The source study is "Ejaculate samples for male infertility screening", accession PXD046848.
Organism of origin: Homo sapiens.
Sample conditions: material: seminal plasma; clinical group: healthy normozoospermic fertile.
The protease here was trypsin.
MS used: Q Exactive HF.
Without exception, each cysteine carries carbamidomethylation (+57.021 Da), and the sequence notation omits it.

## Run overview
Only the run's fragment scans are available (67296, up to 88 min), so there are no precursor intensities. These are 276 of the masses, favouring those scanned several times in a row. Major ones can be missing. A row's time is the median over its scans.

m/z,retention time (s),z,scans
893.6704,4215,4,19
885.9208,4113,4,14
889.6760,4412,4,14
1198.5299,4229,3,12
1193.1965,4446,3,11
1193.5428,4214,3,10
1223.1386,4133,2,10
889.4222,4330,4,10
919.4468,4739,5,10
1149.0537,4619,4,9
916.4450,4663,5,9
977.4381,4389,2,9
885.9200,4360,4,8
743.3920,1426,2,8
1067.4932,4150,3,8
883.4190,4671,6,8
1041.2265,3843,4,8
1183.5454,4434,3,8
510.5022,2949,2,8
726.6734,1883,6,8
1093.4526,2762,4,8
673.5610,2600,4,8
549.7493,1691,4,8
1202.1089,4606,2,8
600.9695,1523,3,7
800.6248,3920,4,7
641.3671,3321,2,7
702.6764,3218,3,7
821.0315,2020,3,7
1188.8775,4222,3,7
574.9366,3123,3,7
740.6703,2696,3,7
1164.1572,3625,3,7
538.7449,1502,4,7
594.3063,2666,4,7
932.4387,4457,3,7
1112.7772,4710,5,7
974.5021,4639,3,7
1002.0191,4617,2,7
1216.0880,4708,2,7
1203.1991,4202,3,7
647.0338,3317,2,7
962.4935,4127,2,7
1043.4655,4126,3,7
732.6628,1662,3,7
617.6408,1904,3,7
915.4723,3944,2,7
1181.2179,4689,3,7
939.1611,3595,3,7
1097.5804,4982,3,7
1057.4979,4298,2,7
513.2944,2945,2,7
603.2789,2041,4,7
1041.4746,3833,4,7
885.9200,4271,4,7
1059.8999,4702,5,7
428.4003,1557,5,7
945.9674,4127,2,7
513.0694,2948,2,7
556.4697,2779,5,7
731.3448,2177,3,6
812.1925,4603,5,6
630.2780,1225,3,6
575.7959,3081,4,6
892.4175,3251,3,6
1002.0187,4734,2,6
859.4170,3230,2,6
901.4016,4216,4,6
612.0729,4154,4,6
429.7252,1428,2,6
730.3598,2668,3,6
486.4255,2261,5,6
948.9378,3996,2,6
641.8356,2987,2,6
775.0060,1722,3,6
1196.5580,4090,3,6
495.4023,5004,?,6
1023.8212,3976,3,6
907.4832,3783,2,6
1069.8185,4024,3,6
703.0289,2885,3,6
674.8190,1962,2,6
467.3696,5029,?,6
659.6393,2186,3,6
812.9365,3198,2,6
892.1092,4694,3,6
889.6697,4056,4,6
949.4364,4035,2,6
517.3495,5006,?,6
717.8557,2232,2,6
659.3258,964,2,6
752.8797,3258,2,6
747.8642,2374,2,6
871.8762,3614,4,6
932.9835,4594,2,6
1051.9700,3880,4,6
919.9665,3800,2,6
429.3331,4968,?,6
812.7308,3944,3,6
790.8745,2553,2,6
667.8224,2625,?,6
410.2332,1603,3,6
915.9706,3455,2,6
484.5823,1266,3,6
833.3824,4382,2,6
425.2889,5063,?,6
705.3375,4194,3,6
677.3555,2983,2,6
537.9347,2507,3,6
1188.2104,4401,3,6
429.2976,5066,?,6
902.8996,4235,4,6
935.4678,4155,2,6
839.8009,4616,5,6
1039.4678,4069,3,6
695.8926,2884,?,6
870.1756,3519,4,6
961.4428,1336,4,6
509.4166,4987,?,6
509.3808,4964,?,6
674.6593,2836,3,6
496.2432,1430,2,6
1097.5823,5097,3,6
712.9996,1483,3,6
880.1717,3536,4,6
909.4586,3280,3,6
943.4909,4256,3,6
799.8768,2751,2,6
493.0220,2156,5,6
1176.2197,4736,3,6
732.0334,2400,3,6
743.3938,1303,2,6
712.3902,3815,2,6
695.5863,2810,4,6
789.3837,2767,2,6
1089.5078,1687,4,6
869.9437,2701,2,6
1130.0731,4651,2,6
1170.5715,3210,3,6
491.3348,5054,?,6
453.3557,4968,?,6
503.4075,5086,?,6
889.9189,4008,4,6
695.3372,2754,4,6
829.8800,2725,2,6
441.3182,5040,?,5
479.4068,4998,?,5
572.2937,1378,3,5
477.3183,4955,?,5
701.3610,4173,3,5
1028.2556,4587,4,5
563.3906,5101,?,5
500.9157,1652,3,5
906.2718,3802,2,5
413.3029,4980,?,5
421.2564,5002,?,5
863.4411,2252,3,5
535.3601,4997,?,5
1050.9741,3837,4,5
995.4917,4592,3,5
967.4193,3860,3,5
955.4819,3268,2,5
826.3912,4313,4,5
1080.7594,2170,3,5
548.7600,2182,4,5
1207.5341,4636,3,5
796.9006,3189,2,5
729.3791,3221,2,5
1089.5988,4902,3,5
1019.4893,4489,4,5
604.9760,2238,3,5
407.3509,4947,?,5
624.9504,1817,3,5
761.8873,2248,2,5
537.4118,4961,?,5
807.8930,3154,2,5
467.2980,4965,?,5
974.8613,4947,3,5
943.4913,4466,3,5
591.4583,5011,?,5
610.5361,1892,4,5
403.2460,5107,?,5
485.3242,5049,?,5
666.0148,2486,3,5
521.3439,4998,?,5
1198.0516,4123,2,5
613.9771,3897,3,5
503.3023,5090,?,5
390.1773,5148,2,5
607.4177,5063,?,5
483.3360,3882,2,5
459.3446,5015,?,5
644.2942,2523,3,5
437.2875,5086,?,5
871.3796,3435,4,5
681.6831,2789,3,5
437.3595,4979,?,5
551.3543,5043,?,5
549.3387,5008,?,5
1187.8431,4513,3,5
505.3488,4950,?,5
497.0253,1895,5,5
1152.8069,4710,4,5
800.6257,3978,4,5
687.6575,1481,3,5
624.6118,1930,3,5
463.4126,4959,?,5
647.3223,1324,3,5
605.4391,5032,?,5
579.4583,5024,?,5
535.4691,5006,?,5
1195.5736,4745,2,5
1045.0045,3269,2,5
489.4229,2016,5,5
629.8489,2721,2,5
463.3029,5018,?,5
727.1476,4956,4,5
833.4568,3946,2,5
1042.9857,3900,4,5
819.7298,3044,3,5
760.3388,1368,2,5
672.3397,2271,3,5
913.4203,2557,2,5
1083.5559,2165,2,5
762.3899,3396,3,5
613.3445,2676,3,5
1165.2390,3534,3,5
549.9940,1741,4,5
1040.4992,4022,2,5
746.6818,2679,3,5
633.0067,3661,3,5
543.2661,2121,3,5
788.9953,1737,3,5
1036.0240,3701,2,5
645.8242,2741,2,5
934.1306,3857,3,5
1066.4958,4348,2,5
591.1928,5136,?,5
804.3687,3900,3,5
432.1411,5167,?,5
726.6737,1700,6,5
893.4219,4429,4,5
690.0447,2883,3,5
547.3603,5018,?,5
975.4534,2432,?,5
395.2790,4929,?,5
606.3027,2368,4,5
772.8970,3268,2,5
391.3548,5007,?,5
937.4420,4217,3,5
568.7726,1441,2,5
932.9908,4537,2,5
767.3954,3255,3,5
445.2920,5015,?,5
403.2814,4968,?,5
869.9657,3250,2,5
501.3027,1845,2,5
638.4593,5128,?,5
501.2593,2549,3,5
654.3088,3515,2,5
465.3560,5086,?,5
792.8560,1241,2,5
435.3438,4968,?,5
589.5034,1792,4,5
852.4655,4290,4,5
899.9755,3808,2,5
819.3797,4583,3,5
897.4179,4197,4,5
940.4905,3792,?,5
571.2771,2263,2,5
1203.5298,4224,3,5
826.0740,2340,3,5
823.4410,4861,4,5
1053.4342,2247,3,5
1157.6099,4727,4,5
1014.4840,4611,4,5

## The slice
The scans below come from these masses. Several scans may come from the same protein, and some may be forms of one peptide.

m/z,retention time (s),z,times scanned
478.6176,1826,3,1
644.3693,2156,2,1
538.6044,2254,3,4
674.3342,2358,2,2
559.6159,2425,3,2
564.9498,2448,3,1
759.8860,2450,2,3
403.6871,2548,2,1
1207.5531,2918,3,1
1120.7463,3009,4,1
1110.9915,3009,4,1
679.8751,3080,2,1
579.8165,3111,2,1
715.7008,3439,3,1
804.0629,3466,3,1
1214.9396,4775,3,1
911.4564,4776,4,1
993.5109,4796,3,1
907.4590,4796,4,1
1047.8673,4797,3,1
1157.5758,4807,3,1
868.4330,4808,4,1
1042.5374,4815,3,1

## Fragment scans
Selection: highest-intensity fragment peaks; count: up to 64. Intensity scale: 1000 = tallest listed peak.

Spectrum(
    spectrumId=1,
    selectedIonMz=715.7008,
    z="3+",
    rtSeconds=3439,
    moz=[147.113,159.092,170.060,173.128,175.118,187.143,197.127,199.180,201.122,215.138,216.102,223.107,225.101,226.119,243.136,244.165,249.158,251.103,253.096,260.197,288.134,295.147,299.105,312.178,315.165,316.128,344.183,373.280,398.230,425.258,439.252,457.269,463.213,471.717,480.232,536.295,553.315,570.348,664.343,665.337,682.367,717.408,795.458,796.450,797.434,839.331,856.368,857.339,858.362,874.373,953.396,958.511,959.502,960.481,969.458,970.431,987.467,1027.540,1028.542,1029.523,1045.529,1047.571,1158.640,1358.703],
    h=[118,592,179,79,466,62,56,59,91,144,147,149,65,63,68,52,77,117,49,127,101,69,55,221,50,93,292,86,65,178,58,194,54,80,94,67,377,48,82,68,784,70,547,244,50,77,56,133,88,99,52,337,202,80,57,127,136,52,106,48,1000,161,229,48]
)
Peak annotations: 159.092 [imm W], 173.128 [int SL-CO], 175.118 [y1], 201.122 [int SL], 215.138 [int LE-CO], 223.107 [int SY-CO], 243.136 [int LE], 251.103 [int SY], 288.134 [a2], 295.147 [y2-NH3], 312.178 [y2], 315.165 [int NSL], 316.128 [b2], 398.230 [y6++], 425.258 [y3], 536.295 [y4-NH3], 553.315 [y4], 664.343 [y5-H2O], 665.337 [y5-NH3], 682.367 [y5], 795.458 [y6], 856.368 [b7-H2O], 857.339 [b7-NH3], 874.373 [b7], 958.511 [y7], 969.458 [b8-H2O], 970.431 [b8-NH3], 987.467 [b8], 1027.540 [y8-H2O], 1045.529 [y8], 1158.640 [y9]
ID: WEDNKNSLISYLEQIHR
Probability correct: 0.99
Lower-ranked matches: none close
Source protein: Carboxypeptidase E (CPE, P16870)

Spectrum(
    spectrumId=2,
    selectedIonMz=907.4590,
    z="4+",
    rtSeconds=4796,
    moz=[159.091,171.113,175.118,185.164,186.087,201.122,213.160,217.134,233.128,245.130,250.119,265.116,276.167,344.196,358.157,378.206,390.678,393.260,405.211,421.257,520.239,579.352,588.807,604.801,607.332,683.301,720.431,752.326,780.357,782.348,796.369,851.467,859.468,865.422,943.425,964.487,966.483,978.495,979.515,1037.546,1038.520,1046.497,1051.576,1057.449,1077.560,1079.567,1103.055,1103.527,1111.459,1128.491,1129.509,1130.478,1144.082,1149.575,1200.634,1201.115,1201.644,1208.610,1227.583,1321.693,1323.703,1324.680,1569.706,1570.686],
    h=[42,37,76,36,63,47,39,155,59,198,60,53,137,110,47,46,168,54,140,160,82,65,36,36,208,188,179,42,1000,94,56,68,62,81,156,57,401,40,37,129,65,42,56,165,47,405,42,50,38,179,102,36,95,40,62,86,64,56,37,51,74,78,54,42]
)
Peak annotations: 159.091 [imm W], 171.113 [b2], 175.118 [y1], 185.164 [int VI-CO], 186.087 [int AN], 201.122 [int LS], 213.160 [int VI], 217.134 [int PF-CO], 245.130 [int PF], 276.167 [y2], 344.196 [int PFV], 390.678 [y6++], 393.260 [a4], 405.211 [y3], 421.257 [b4], 520.239 [y4], 588.807 [b10++], 607.332 [b5], 683.301 [y5], 720.431 [b6], 780.357 [y6], 851.467 [b7], 943.425 [y7], 966.483 [b8], 1046.497 [y19++], 1051.576 [a9], 1057.449 [y8], 1077.560 [b20-H2O++], 1079.567 [b9], 1111.459 [y9-NH3], 1128.491 [y9], 1144.082 [b21++], 1200.634 [b22++], 1227.583 [y10], 1323.703 [b11], 1569.706 [y14]
ID: AVIHWIMDIPFVLSANLHGGDLVANYPYDETR
Probability correct: 0.99
Lower-ranked matches: none close
Source protein: Carboxypeptidase E (CPE, P16870)

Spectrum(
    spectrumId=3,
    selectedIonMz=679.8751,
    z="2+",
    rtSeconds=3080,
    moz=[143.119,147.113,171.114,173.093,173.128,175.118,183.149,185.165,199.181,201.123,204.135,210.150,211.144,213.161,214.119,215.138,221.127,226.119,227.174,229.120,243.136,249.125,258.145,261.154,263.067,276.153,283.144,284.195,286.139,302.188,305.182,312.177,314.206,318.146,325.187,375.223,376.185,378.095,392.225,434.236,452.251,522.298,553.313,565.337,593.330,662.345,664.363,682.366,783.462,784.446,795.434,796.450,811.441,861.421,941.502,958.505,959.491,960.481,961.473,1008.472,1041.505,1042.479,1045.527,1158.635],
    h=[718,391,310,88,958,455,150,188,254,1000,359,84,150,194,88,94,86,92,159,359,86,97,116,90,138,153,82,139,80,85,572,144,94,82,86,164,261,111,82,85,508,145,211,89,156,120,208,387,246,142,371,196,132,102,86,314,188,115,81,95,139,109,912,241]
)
Against scan 1, the neutral mass is about 786.34 Da lighter. The peaks in common include that scan's y1, y2, y4, y5, y7, y8 and y9. Moved by the same mass: that scan's b8 to 201.123 (b2 here).
Peak annotations: 173.128 [a2], 175.118 [y1], 201.123 [b2], 312.177 [y2], 314.206 [b3], 553.313 [y4], 664.363 [y5-H2O], 682.366 [y5], 795.434 [y6], 941.502 [y7-NH3], 958.505 [y7], 1045.527 [y8], 1158.635 [y9]
ID: SLISYLEQIHR
Probability correct: 0.99
Lower-ranked matches: none close
Source protein: Carboxypeptidase E (CPE, P16870)

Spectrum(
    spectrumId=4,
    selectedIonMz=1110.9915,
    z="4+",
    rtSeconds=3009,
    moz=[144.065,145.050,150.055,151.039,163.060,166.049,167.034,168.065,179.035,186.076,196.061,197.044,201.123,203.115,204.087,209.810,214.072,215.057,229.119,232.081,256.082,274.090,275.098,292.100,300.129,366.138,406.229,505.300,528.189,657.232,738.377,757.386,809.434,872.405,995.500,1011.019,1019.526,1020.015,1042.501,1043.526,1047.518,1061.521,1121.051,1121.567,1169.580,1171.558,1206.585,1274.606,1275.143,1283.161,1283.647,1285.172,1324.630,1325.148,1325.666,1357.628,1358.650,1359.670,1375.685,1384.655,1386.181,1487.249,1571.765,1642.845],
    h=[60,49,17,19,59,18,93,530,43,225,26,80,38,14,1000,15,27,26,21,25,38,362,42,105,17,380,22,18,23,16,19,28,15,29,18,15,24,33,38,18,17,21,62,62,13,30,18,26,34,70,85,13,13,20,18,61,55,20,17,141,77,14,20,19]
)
Peak annotations: 144.065 [oxonium HexNAc fragment], 168.065 [oxonium HexNAc-2H2O], 186.076 [oxonium HexNAc-H2O], 201.123 [a2], 204.087 [oxonium HexNAc], 229.119 [b2], 300.129 [int QGN], 366.138 [oxonium HexHexNAc], 406.229 [y4], 505.300 [y5], 528.189 [oxonium Hex2HexNAc], 738.377 [b7], 757.386 [y7], 872.405 [y8], 1011.019 [y20-NH3++], 1019.526 [y20++], 1042.501 [y10], 1171.558 [y11], 1283.161 [Y0++], 1384.655 [Y1++], 1571.765 [y15], 1642.845 [y16]
ID: DLQGNPIANATISVEGIDHDVTSAK carrying about 1874 Da of N-glycan of unsettled composition, taking the precursor as the M+2 isotope peak
Probability correct: 0.90
Lower-ranked matches: none close
Source protein: Carboxypeptidase E (CPE, P16870)

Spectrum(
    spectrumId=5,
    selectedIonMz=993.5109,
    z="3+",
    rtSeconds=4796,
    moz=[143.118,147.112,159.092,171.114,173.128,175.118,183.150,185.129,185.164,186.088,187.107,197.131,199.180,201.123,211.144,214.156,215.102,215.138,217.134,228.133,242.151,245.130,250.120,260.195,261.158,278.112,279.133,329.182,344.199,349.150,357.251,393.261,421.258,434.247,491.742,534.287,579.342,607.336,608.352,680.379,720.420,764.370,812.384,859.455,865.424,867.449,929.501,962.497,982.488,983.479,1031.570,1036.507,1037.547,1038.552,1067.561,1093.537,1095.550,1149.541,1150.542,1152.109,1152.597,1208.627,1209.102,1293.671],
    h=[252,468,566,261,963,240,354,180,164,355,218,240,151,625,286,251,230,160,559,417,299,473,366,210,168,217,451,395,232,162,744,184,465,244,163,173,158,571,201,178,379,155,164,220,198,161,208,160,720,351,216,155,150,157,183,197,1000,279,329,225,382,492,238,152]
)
Relative to scan 2, this peptide measures about 648.30 Da lighter. Recurring here: scan 2's b2, b4, b5 and b6.
Peak annotations: 143.118 [a2], 159.092 [imm W], 171.114 [b2], 279.133 [y2], 344.199 [int PFV], 349.150 [int ANY], 393.261 [a4], 421.258 [b4], 491.742 [b8++], 579.342 [a5], 607.336 [b5], 720.420 [b6], 867.449 [b7], 982.488 [b8], 1031.570 [b9-CH4SO], 1037.547 [b18++], 1067.561 [a9], 1095.550 [b9], 1208.627 [b22++], 1293.671 [b24++]
ID: AVIHWIM(+15.99)DIPFVLSANLHGGDLVANYP
Probability correct: 0.90
Lower-ranked matches: none close
Source protein: Carboxypeptidase E (CPE, P16870)

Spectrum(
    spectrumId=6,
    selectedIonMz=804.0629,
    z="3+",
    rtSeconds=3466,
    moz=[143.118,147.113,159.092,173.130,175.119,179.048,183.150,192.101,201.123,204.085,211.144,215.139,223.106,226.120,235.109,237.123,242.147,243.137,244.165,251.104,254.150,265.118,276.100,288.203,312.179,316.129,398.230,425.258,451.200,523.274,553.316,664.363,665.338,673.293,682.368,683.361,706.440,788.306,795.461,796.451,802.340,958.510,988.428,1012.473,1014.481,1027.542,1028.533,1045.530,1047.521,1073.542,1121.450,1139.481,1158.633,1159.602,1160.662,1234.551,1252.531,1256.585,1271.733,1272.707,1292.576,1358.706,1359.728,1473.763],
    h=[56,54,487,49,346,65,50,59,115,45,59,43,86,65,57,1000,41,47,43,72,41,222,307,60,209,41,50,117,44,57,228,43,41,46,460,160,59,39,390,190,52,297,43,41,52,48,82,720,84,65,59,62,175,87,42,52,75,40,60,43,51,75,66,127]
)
Compared with scan 1, the neutral mass is about 265.09 Da heavier. Shared peaks include scan 1's y3, y4, y5, y6, y6++, y7, y8 and y9. Shifted by that mass: scan 1's b7 to 1139.481 (b9 here), b8 to 1252.531 (b10 here).
Peak annotations: 159.092 [imm W], 173.130 [int SL-CO], 175.119 [y1], 201.123 [int SL], 215.139 [int LE-CO], 223.106 [int SY-CO], 237.123 [a2], 243.137 [int LE], 251.104 [int SY], 265.118 [b2], 312.179 [y2], 316.129 [int WE], 398.230 [y6++], 425.258 [y3], 451.200 [b3], 523.274 [y8++], 553.316 [y4], 664.363 [y5-H2O], 665.338 [y5-NH3], 682.368 [y5], 795.461 [y6], 958.510 [y7], 1027.542 [y8-H2O], 1028.533 [y8-NH3], 1045.530 [y8], 1073.542 [y17++], 1121.450 [b9-H2O], 1139.481 [b9], 1158.633 [y9], 1234.551 [b10-H2O], 1252.531 [b10], 1271.733 [y10], 1473.763 [y12]
ID: TYWEDNKN(+0.98)SLISYLEQIHR
Probability correct: 0.75
Lower-ranked matches: none close
Source protein: Carboxypeptidase E (CPE, P16870), if the peptide is right

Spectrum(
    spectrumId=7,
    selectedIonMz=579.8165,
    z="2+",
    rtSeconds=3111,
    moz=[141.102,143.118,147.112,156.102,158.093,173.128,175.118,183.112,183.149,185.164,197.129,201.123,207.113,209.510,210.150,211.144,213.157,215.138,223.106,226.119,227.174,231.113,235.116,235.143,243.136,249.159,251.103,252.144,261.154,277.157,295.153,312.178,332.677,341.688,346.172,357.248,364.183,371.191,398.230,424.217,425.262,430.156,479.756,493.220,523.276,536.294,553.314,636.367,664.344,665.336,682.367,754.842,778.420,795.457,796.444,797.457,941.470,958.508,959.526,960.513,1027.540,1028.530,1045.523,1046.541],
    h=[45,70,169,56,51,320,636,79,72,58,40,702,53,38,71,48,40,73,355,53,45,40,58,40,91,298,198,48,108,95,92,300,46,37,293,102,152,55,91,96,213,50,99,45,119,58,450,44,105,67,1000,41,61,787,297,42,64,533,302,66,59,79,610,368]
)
Compared with scan 3, this peptide measures about 200.12 Da lighter. Recurring here: that scan's y1, y2, y4, y5, y7 and y8.
Peak annotations: 158.093 [y1-NH3], 173.128 [a2], 175.118 [y1], 183.112 [b2-H2O], 201.123 [b2], 215.138 [int LE-CO], 223.106 [int SY-CO], 243.136 [int LE], 249.159 [int YL-CO], 251.103 [int SY], 277.157 [int YL], 295.153 [y2-NH3], 312.178 [y2], 332.677 [y5-H2O++], 341.688 [y5++], 346.172 [b3-H2O], 364.183 [b3], 371.191 [int LEQ], 398.230 [y6++], 425.262 [y3], 479.756 [y7++], 523.276 [y8++], 536.294 [y4-NH3], 553.314 [y4], 664.344 [y5-H2O], 665.336 [y5-NH3], 682.367 [y5], 778.420 [y6-NH3], 795.457 [y6], 941.470 [y7-NH3], 958.508 [y7], 1027.540 [y8-H2O], 1028.530 [y8-NH3], 1045.523 [y8]
ID: ISYLEQIHR
Probability correct: 0.99
Lower-ranked matches: none close
Source protein: Carboxypeptidase E (CPE, P16870)

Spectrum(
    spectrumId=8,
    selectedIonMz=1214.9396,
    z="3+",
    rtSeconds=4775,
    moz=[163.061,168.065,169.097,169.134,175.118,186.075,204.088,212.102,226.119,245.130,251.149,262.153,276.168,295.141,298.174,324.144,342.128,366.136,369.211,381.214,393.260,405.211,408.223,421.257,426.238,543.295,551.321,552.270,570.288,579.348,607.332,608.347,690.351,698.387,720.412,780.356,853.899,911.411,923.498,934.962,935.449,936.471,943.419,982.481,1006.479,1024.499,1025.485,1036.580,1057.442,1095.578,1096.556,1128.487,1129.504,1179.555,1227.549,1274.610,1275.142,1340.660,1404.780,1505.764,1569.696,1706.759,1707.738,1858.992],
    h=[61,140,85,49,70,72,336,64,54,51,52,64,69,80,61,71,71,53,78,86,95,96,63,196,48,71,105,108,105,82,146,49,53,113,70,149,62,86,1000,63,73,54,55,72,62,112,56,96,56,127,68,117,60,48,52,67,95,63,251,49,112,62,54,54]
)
Relative to scan 2, this peptide measures about 15.99 Da heavier. The peaks in common include that scan's y1, y2, y3, y6, y7, y8, y9 and y14. Moved by the same mass: that scan's b8 to 982.481, b9 to 1095.578.
Peak annotations: 175.118 [y1], 276.168 [y2], 393.260 [a4], 405.211 [y3], 421.257 [b4], 607.332 [b5], 720.412 [b6], 780.356 [y6], 853.899 [y15++], 943.419 [y7], 982.481 [b8], 1057.442 [y8], 1095.578 [b9], 1128.487 [y9], 1227.549 [y10], 1274.610 [y23++], 1340.660 [y11], 1569.696 [y14], 1706.759 [y15]
ID: AVIHWIM(+15.99)DIPFVLSANLHGGDLVANYPYDETR
Probability correct: 0.99
Lower-ranked matches: none close
Source protein: Carboxypeptidase E (CPE, P16870)

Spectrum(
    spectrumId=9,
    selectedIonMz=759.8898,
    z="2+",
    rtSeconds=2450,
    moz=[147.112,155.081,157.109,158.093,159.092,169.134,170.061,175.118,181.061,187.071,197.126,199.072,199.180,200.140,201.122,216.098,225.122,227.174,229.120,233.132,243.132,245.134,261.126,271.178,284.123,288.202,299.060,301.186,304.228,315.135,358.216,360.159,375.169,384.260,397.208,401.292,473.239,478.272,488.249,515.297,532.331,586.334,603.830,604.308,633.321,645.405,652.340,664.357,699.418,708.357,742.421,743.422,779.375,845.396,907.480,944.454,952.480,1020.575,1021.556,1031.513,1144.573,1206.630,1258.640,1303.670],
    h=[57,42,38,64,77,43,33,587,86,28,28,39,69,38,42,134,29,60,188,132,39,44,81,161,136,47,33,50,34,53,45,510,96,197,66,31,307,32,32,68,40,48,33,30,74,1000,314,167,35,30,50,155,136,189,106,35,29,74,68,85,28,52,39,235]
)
Peak annotations: 157.109 [y1-H2O], 158.093 [y1-NH3], 159.092 [imm W], 175.118 [y1], 199.072 [b2-NH3], 216.098 [b2], 284.123 [int PGE], 397.208 [int PGEL], 478.272 [y4], 652.340 [y11++], 664.357 [y5], 779.375 [y6], 907.480 [y7], 1020.575 [y8], 1206.630 [y10], 1303.670 [y11]
ID: SQPGELKDWFVGR
Probability correct: 0.99
Lower-ranked matches: none close
Source protein: Carboxypeptidase E (CPE, P16870)

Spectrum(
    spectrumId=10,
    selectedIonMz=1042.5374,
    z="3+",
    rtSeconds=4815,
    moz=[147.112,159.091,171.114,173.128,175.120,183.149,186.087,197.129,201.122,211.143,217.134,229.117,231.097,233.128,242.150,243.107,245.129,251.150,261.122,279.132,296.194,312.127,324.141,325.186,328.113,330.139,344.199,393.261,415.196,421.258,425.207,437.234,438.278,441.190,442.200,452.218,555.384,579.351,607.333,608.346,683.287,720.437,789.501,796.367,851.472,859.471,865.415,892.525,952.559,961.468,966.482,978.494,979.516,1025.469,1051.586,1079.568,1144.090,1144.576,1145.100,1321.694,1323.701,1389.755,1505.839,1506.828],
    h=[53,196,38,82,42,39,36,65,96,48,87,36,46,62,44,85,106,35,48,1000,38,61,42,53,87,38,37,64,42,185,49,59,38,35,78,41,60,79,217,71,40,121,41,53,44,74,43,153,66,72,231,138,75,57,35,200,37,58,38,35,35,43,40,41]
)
Relative to scan 2, this peptide measures about 501.22 Da lighter. The peaks in common include scan 2's b2, b4, b5, b7, b8, b9, b11 and b21++. Moved by the same mass: scan 2's y6 to 279.132 (y2 here), y7 to 442.200 (y3 here).
Peak annotations: 159.091 [imm W], 171.114 [b2], 173.128 [int LS-CO], 183.149 [int IP-CO], 186.087 [int AN], 201.122 [int LS], 211.143 [int IP], 217.134 [int PF-CO], 229.117 [int DI], 245.129 [int PF], 251.150 [int IH], 261.122 [y2-H2O], 279.132 [y2], 344.199 [int PFV], 393.261 [a4], 421.258 [b4], 437.234 [int IHW], 442.200 [y3], 607.333 [b5], 851.472 [b7], 966.482 [b8], 1051.586 [a9], 1079.568 [b9], 1144.090 [b21++], 1323.701 [b11]
ID: AVIHWIMDIPFVLSANLHGGDLVANYPY
Probability correct: 0.90
Lower-ranked matches: none close
Source protein: Carboxypeptidase E (CPE, P16870)

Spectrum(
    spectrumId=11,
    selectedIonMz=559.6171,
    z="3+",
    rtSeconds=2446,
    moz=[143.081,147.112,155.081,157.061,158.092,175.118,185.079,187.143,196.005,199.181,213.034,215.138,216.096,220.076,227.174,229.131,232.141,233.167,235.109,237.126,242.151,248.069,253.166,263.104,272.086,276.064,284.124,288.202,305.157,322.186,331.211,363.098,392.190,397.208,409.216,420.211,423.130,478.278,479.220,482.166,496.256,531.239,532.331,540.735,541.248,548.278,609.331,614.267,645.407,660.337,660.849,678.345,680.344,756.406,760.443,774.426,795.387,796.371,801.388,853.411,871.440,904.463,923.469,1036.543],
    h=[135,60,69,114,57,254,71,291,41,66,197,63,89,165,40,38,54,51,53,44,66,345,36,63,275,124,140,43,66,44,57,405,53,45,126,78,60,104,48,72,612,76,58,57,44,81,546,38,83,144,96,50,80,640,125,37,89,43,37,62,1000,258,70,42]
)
Peak annotations: 143.081 [b2], 158.092 [y1-NH3], 175.118 [y1], 232.141 [y2], 331.211 [y3], 478.278 [y4], 660.337 [y11++], 680.344 [y5], 795.387 [y6], 923.469 [y7], 1036.543 [y8]
ID: AASQPGELKDW(+15.99)FVGR
Probability correct: 0.40
Lower-ranked matches: none close
Source protein: Carboxypeptidase E (CPE, P16870), if the peptide is right

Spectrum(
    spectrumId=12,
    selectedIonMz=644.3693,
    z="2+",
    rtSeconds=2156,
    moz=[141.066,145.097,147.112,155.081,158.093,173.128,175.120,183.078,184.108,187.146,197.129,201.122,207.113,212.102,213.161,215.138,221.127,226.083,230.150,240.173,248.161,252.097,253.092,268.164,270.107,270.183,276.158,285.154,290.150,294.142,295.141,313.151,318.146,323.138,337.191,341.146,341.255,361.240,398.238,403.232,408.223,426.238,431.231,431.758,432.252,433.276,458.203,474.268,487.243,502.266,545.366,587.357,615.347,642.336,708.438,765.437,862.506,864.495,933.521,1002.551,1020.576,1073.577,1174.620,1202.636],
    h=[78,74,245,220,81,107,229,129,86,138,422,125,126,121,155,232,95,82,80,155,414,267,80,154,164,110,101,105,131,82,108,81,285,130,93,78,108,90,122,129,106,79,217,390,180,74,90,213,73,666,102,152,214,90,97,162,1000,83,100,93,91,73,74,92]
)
Peak annotations: 147.112 [y1], 187.146 [a2], 197.129 [b2-H2O], 212.102 [int AS(-18.01)A], 215.138 [b2], 230.150 [y2-H2O], 248.161 [y2], 268.164 [b3-H2O], 295.141 [int S(-18.01)APG], 313.151 [int TAS(-18.01)A], 318.146 [int PGY], 337.191 [b4-H2O], 361.240 [y3], 398.238 [a5], 408.223 [b5-H2O], 426.238 [b5], 431.231 [int PGYL], 431.758 [y8++], 502.266 [int PGYLA], 545.366 [y5], 615.347 [int PGYLAI], 708.438 [y6], 765.437 [y7], 862.506 [y8], 1002.551 [y10]
ID: LTAS(-18.01)APGYLAITK
Probability correct: 0.50
Lower-ranked matches: LT(-18.01)ASAPGYLAITK (0.30)
Positional isomers that this scan does not fully resolve.
Source protein: Carboxypeptidase E (CPE, P16870)

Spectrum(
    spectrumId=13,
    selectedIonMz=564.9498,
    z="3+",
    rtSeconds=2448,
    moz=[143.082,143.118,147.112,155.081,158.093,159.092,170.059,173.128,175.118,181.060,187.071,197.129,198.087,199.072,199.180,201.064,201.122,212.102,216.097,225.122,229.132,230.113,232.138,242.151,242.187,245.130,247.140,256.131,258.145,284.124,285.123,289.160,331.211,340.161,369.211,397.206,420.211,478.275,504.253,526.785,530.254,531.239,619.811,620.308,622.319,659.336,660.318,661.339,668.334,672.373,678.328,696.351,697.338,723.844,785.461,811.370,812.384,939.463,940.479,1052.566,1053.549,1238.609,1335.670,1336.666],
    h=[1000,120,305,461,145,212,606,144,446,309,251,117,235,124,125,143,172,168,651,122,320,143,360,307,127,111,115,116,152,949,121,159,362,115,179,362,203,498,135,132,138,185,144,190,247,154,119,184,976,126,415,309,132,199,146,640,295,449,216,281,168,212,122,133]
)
Peak annotations: 143.082 [b2], 155.081 [int PG], 158.093 [y1-NH3], 159.092 [imm W], 175.118 [y1], 187.071 [int GE], 198.087 [int SQ-H2O], 212.102 [b3-H2O], 216.097 [int SQ], 230.113 [b3], 232.138 [y2], 242.187 [int LK], 284.124 [int PGE], 331.211 [y3], 340.161 [b4-H2O], 397.206 [int PGEL], 478.275 [y4], 526.785 [y8++], 619.811 [y10++], 620.308 [y10++ iso1], 659.336 [y11-H2O++], 668.334 [y11++], 696.351 [y5], 723.844 [y12-NH3++], 811.370 [y6], 939.463 [y7], 1052.566 [y8], 1238.609 [y10], 1335.670 [y11], 1336.666 [y11 iso1]
ID: AASQPGELKDW(+31.99)FVGR
Probability correct: 0.90
Lower-ranked matches: none close
Source protein: Carboxypeptidase E (CPE, P16870)

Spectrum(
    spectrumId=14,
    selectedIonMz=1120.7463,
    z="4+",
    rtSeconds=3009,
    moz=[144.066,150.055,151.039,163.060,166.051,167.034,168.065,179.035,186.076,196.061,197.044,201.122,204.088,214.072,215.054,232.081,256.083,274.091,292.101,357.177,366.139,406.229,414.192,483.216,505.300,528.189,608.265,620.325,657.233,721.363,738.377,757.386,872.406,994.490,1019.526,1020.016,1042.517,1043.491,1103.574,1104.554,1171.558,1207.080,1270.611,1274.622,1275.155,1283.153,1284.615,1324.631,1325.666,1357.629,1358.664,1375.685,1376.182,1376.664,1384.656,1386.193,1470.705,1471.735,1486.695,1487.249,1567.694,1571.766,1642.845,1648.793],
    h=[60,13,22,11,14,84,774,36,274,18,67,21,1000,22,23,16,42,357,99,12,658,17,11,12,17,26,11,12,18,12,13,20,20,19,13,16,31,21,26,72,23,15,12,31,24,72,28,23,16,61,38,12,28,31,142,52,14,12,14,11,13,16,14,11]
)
Peak annotations: 144.066 [oxonium HexNAc fragment], 168.065 [oxonium HexNAc-2H2O], 186.076 [oxonium HexNAc-H2O], 201.122 [a2], 204.088 [oxonium HexNAc], 274.091 [oxonium NeuAc-H2O], 292.101 [oxonium NeuAc], 357.177 [b3], 366.139 [oxonium HexHexNAc], 406.229 [y4], 414.192 [b4], 505.300 [y5], 528.189 [oxonium Hex2HexNAc], 608.265 [b6-NH3], 620.325 [y6], 657.233 [oxonium HexHexNAcNeuAc], 721.363 [b7-NH3], 738.377 [b7], 757.386 [y7], 872.406 [y8], 994.490 [b10], 1019.526 [y20++], 1042.517 [y10], 1171.558 [y11], 1270.611 [y12], 1283.153 [Y0++], 1384.656 [Y1++], 1571.766 [y15], 1642.845 [y16]
ID: DLQGNPIAN(+1913.68)ATISVEGIDHDVTSAK as its M+1 isotope
Probability correct: 0.90
Lower-ranked matches: none close
Source protein: Carboxypeptidase E (CPE, P16870)

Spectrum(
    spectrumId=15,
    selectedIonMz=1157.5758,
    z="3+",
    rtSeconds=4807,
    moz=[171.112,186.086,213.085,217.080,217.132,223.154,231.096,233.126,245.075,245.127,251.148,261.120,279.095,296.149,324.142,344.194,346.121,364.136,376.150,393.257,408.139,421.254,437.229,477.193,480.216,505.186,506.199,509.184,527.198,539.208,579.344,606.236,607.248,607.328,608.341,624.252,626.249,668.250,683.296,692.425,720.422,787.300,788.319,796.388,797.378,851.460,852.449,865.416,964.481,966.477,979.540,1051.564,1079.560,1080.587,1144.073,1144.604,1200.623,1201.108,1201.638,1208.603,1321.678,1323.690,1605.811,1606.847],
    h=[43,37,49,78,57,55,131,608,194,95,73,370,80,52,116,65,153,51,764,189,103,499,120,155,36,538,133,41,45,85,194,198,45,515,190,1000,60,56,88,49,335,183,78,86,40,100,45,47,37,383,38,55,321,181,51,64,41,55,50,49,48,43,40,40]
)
Compared with scan 2, this peptide measures about 156.10 Da lighter. Recurring here: scan 2's b5, b6, b7, b8, b9, b11, b21++ and b22++. Moved by the same mass: that scan's y4 to 364.136 (y3 here), y5 to 527.198 (y4 here), y6 to 624.252 (y5 here).
Peak annotations: 171.112 [b2], 186.086 [int AN], 217.080 [int DE-CO], 217.132 [int PF-CO], 223.154 [int IH-CO], 231.096 [y2-H2O], 233.126 [int YP-CO], 245.075 [int DE], 245.127 [int PF], 251.148 [int IH], 261.120 [int YP], 279.095 [int YD], 296.149 [int HW-CO], 324.142 [int HW], 344.194 [int PFV], 346.121 [y3-H2O], 364.136 [y3], 376.150 [int PYD], 393.257 [a4], 408.139 [int YDE], 421.254 [b4], 437.229 [int IHW], 505.186 [int PYDE], 509.184 [y4-H2O], 527.198 [y4], 539.208 [int YPYD], 606.236 [y5-H2O], 607.328 [b5], 624.252 [y5], 692.425 [a6], 720.422 [b6], 787.300 [y6], 851.460 [b7], 966.477 [b8], 1051.564 [a9], 1079.560 [b9], 1144.073 [b21++], 1200.623 [b22++], 1323.690 [b11]
ID: AVIHWIMDIPFVLSANLHGGDLVANYPYDET
Probability correct: 0.90
Lower-ranked matches: none close
Source protein: Carboxypeptidase E (CPE, P16870)

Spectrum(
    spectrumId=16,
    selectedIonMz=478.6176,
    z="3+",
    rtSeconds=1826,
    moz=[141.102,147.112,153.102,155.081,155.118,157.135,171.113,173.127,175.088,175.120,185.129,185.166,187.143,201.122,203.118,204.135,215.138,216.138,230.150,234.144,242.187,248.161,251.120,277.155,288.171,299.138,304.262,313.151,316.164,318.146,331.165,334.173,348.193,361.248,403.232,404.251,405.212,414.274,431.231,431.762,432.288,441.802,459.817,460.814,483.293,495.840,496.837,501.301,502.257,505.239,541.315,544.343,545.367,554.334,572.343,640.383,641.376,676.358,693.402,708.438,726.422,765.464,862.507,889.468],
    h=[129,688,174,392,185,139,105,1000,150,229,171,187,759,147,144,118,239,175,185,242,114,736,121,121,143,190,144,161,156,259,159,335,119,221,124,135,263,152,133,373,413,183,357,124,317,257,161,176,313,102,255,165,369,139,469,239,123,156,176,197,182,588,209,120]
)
Peak annotations: 147.112 [y1], 230.150 [y2-H2O], 242.187 [b2], 248.161 [y2], 313.151 [int SAPG], 318.146 [int PGY], 331.165 [int TASA], 348.193 [int YLA], 361.248 [y3], 405.212 [int GYLA], 414.274 [b4], 431.231 [int PGYL], 431.762 [y8++], 432.288 [y4], 483.293 [b5-H2O], 501.301 [b5], 545.367 [y5], 554.334 [b6-H2O], 572.343 [b6], 708.438 [y6], 726.422 [b8], 765.464 [y7], 862.507 [y8], 889.468 [b9]
ID: KLTASAPGYLAITK
Probability correct: 0.99
Lower-ranked matches: none close
Source protein: Carboxypeptidase E (CPE, P16870)

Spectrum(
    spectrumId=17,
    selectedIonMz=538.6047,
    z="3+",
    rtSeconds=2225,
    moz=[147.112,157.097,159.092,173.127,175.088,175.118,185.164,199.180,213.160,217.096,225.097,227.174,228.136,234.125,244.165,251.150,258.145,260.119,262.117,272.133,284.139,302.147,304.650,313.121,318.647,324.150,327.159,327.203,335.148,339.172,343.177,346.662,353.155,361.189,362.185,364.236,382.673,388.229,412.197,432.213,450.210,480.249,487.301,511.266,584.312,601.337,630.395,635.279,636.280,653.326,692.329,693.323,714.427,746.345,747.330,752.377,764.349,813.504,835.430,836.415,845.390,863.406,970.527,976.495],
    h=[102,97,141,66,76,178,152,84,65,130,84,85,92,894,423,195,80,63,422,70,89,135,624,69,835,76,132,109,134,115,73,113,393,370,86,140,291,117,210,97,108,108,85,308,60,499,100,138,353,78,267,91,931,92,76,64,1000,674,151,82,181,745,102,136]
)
Peak annotations: 147.112 [y1], 251.150 [b2], 258.145 [y2-H2O], 339.172 [b6-H2O++], 346.662 [y6++], 364.236 [b3], 480.249 [y4], 511.266 [b4], 692.329 [y6]
ID: IHIM(+15.99)PSLNPDGFEK
Probability correct: 0.90
Lower-ranked matches: none close
Source protein: Carboxypeptidase E (CPE, P16870)
Likely interfering peptide: NFVINVVNR (2+), giving 175.118 [y1], 262.117 [b2], 361.189 [b3], 388.229 [y3], 487.301 [y4], 601.337 [y5], 714.427 [y6]

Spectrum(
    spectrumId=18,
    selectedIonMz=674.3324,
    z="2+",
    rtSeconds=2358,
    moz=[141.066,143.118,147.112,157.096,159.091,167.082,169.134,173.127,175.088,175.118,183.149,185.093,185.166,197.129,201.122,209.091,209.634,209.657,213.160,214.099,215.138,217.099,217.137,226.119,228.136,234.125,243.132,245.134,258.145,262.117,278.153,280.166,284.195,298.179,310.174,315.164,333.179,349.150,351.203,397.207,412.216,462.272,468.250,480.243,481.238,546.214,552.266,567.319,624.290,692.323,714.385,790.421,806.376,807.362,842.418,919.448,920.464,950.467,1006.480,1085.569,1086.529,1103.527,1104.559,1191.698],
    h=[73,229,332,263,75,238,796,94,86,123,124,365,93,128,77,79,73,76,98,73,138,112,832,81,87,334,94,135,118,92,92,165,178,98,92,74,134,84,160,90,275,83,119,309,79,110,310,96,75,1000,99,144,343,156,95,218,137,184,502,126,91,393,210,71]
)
Compared with scan 17, this peptide measures about 266.14 Da lighter. The peaks in common include scan 17's y1, y4 and y6.
Peak annotations: 147.112 [y1], 217.137 [a2], 245.134 [b2], 258.145 [y2-H2O], 315.164 [int SLN], 412.216 [int PSLN], 480.243 [y4], 546.214 [int PDGFE], 552.266 [y10++], 692.323 [y6], 919.448 [y8], 1006.480 [y9], 1103.527 [y10]
ID: IMPSLNPDGFEK
Probability correct: 0.99
Lower-ranked matches: none close
Source protein: Carboxypeptidase E (CPE, P16870)

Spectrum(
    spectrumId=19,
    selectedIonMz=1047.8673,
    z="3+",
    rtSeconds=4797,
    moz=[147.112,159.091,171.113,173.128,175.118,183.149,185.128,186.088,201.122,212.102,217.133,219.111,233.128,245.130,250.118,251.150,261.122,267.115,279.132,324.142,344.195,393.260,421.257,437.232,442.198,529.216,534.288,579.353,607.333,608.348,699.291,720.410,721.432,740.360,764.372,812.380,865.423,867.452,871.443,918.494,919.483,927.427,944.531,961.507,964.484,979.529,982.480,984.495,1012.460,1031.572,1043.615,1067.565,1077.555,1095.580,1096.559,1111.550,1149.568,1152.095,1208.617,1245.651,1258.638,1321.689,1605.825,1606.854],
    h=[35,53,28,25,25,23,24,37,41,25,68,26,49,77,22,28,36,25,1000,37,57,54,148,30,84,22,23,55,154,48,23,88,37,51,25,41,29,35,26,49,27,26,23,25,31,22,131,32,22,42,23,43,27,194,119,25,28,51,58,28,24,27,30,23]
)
Against scan 10, this peptide measures about 15.99 Da heavier. Recurring here: that scan's b2, b4, b5, y2 and y3. Moved by the same mass, divided by the ion's charge: scan 10's b7 to 867.452, b8 to 982.480, b9 to 1095.580, b21++ to 1152.095.
Peak annotations: 159.091 [imm W], 171.113 [b2], 173.128 [int LS-CO], 186.088 [int AN], 201.122 [int LS], 217.133 [int PF-CO], 245.130 [int PF], 251.150 [int IH], 261.122 [y2-H2O], 279.132 [y2], 324.142 [int HW], 344.195 [int PFV], 393.260 [a4], 421.257 [b4], 437.232 [int IHW], 442.198 [y3], 607.333 [b5], 720.410 [b6], 867.452 [b7], 964.484 [b8-H2O], 982.480 [b8], 1031.572 [b9-CH4SO], 1067.565 [a9], 1077.555 [b9-H2O], 1095.580 [b9], 1152.095 [b21++], 1208.617 [b22++], 1321.689 [b11-H2O]
ID: AVIHWIM(+15.99)DIPFVLSANLHGGDLVANYPY
Probability correct: 0.90
Lower-ranked matches: none close
Source protein: Carboxypeptidase E (CPE, P16870)

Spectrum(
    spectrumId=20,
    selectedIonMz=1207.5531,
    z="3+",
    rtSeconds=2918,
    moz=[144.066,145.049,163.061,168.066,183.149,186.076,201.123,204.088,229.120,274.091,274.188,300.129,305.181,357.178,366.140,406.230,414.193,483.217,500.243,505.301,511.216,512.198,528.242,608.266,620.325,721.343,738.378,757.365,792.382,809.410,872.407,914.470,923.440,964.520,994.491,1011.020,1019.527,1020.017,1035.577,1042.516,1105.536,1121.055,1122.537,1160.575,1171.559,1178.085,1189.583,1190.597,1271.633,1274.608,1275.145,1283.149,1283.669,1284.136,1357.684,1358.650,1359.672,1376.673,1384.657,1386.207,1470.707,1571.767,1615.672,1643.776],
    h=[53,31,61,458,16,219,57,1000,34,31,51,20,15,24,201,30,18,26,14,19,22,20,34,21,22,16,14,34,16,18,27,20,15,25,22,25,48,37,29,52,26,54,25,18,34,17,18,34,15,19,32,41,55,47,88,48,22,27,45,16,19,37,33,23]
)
Peak annotations: 144.066 [oxonium HexNAc fragment], 168.066 [oxonium HexNAc-2H2O], 186.076 [oxonium HexNAc-H2O], 201.123 [a2], 204.088 [oxonium HexNAc], 229.120 [b2], 300.129 [int QGN], 305.181 [y3], 357.178 [b3], 366.140 [oxonium HexHexNAc], 406.230 [y4], 414.193 [b4], 500.243 [a5], 505.301 [y5], 511.216 [b5-NH3], 528.242 [b5], 608.266 [b6-NH3], 620.325 [y6], 721.343 [b7-NH3], 738.378 [b7], 792.382 [b8-NH3], 809.410 [b8], 872.407 [y8], 914.470 [y18++], 923.440 [b9], 994.491 [b10], 1011.020 [y20-NH3++], 1019.527 [y20++], 1042.516 [y10], 1122.537 [b22-NH3++], 1160.575 [y23-NH3++], 1171.559 [y11], 1190.597 [b12-H2O], 1283.149 [Y0++], 1357.684 [y13], 1384.657 [Y1++], 1571.767 [y15]
ID: DLQGNPIANATISVEGIDHDVTSAK plus an N-glycan near 1054 Da; its composition is open, taking the precursor as the M+1 isotope peak
Probability correct: 0.90
Lower-ranked matches: none close
Source protein: Carboxypeptidase E (CPE, P16870)

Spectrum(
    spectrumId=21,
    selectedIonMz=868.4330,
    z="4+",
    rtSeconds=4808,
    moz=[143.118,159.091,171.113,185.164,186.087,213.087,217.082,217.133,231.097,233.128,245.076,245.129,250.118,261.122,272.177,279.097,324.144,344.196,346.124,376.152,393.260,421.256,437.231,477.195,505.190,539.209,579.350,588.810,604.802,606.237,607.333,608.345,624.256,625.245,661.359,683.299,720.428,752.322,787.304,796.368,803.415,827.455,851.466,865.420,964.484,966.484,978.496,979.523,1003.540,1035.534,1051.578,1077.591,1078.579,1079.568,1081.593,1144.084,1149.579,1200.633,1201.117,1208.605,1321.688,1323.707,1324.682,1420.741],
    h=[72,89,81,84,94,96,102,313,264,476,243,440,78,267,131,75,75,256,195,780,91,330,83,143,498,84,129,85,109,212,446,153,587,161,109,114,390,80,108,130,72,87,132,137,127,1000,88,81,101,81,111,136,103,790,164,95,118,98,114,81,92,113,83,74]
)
Same neutral mass as scan 15, at another charge and at about the same time. Recurring here: that scan's b7, b8, b9, b11, b21++, b22++, y5 and y6.
Peak annotations: 143.118 [a2], 159.091 [imm W], 171.113 [b2], 186.087 [int AN], 217.082 [int DE-CO], 217.133 [int PF-CO], 231.097 [y2-H2O], 233.128 [int YP-CO], 245.076 [int DE], 245.129 [int PF], 261.122 [int YP], 279.097 [int YD], 324.144 [int HW], 344.196 [int PFV], 346.124 [y3-H2O], 376.152 [int PYD], 393.260 [a4], 421.256 [b4], 437.231 [int IHW], 505.190 [int PYDE], 588.810 [b10++], 606.237 [y5-H2O], 607.333 [b5], 624.256 [y5], 720.428 [b6], 787.304 [y6], 851.466 [b7], 966.484 [b8], 1051.578 [a9], 1077.591 [b20-H2O++], 1079.568 [b9], 1144.084 [b21++], 1200.633 [b22++], 1323.707 [b11]
ID: AVIHWIMDIPFVLSANLHGGDLVANYPYDET
Probability correct: 0.90
Lower-ranked matches: none close
Source protein: Carboxypeptidase E (CPE, P16870)

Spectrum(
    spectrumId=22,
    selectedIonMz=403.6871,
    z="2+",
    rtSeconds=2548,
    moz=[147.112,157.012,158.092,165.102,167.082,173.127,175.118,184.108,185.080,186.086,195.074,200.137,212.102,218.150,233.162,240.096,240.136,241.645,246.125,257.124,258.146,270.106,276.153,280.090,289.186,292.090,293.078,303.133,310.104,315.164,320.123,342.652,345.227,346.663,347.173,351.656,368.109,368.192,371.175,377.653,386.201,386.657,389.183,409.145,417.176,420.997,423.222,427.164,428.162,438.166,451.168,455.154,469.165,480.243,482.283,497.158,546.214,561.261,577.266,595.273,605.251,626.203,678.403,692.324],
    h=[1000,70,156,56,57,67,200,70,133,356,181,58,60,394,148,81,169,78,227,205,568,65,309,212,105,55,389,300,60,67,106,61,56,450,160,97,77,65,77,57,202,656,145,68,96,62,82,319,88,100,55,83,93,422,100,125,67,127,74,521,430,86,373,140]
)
Relative to scan 18, the neutral mass is about 541.29 Da lighter. Shared peaks include that scan's y1, y4 and y6.
Peak annotations: 147.112 [y1], 184.108 [a2], 195.074 [b2-NH3], 212.102 [b2], 258.146 [y2-H2O], 270.106 [int PDG], 276.153 [y2], 310.104 [b3-NH3], 320.123 [int DGF], 346.663 [y6++], 417.176 [int PDGF], 423.222 [y3], 480.243 [y4], 546.214 [int PDGFE], 577.266 [y5-H2O], 595.273 [y5], 692.324 [y6]
ID: NPDGFEK
Probability correct: 0.99
Lower-ranked matches: none close
Source protein: Carboxypeptidase E (CPE, P16870)

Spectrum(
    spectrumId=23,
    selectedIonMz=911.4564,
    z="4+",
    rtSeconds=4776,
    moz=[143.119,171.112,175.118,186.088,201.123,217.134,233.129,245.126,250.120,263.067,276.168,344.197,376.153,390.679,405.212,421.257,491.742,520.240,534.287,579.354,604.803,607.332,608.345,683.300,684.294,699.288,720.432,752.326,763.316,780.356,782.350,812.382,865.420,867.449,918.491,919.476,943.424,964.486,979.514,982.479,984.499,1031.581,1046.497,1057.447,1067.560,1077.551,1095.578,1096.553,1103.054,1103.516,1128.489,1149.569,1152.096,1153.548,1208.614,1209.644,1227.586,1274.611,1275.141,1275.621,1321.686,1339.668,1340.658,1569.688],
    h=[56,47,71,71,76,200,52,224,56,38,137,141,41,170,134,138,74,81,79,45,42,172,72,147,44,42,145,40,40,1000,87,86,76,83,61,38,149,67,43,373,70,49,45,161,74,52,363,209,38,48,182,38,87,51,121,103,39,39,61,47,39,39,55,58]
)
Same neutral mass as scan 8, in a different charge state and at about the same time. Recurring here: scan 8's y3, y6, y7, y8, y9, y11, y14 and y23++.
Peak annotations: 143.119 [a2], 171.112 [b2], 175.118 [y1], 186.088 [int AN], 201.123 [int LS], 263.067 [int M(+15.99)D], 276.168 [y2], 344.197 [int PFV], 376.153 [int IM(+15.99)D], 390.679 [y6++], 405.212 [y3], 421.257 [b4], 491.742 [b8++], 520.240 [y4], 607.332 [b5], 683.300 [y5], 720.432 [b6], 763.316 [y6-NH3], 780.356 [y6], 867.449 [b7], 943.424 [y7], 964.486 [b8-H2O], 982.479 [b8], 1046.497 [y19++], 1057.447 [y8], 1077.551 [b9-H2O], 1095.578 [b9], 1103.054 [y20++], 1128.489 [y9], 1152.096 [b21++], 1208.614 [b22++], 1227.586 [y10], 1274.611 [y23++], 1321.686 [b11-H2O], 1339.668 [b11], 1340.658 [y11], 1569.688 [y14]
ID: AVIHWIM(+15.99)DIPFVLSANLHGGDLVANYPYDETR
Probability correct: 0.99
Lower-ranked matches: none close
Source protein: Carboxypeptidase E (CPE, P16870)

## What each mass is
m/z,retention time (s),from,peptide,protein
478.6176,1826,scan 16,KLTASAPGYLAITK,CPE
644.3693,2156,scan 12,LTAS(-18.01)APGYLAITK (site uncertain),CPE
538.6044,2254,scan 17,IHIM(+15.99)PSLNPDGFEK,CPE
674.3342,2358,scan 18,IMPSLNPDGFEK,CPE
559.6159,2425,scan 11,AASQPGELKDW(+15.99)FVGR (only a guess),"CPE, if the peptide is right"
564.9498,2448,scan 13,AASQPGELKDW(+31.99)FVGR,CPE
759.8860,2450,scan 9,SQPGELKDWFVGR,CPE
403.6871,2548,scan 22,NPDGFEK,CPE
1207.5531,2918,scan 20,"DLQGNPIANATISVEGIDHDVTSAK plus an N-glycan near 1054 Da; its composition is open, taking the precursor as the M+1 isotope peak",CPE
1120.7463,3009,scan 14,DLQGNPIAN(+1913.68)ATISVEGIDHDVTSAK as its M+1 isotope,CPE
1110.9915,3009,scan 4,"DLQGNPIANATISVEGIDHDVTSAK with an N-glycan of about 1874 Da, composition not settled, taking the precursor as the M+2 isotope peak",CPE
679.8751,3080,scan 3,SLISYLEQIHR,CPE
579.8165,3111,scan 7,ISYLEQIHR,CPE
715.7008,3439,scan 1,WEDNKNSLISYLEQIHR,CPE
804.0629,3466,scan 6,TYWEDNKN(+0.98)SLISYLEQIHR (uncertain),"CPE, if the peptide is right"
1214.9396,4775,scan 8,AVIHWIM(+15.99)DIPFVLSANLHGGDLVANYPYDETR,CPE
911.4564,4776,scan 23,AVIHWIM(+15.99)DIPFVLSANLHGGDLVANYPYDETR,CPE
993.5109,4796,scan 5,AVIHWIM(+15.99)DIPFVLSANLHGGDLVANYP,CPE
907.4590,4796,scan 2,AVIHWIMDIPFVLSANLHGGDLVANYPYDETR,CPE
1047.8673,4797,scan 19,AVIHWIM(+15.99)DIPFVLSANLHGGDLVANYPY,CPE
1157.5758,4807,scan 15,AVIHWIMDIPFVLSANLHGGDLVANYPYDET,CPE
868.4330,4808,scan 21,AVIHWIMDIPFVLSANLHGGDLVANYPYDET,CPE
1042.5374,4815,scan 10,AVIHWIMDIPFVLSANLHGGDLVANYPY,CPE

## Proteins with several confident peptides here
- Scans 1, 2, 3, 4, 5, 7, 8, 9, 10, 12, 13, 14, 15, 16, 17, 18, 19, 20, 21, 22 and 23: 15 peptides of Carboxypeptidase E (CPE, P16870). These scans cover residues 151-179, 231-262, 358-374, 382-406 and 420-433 of its 476 residues. Scans 6 and 11 may belong here too.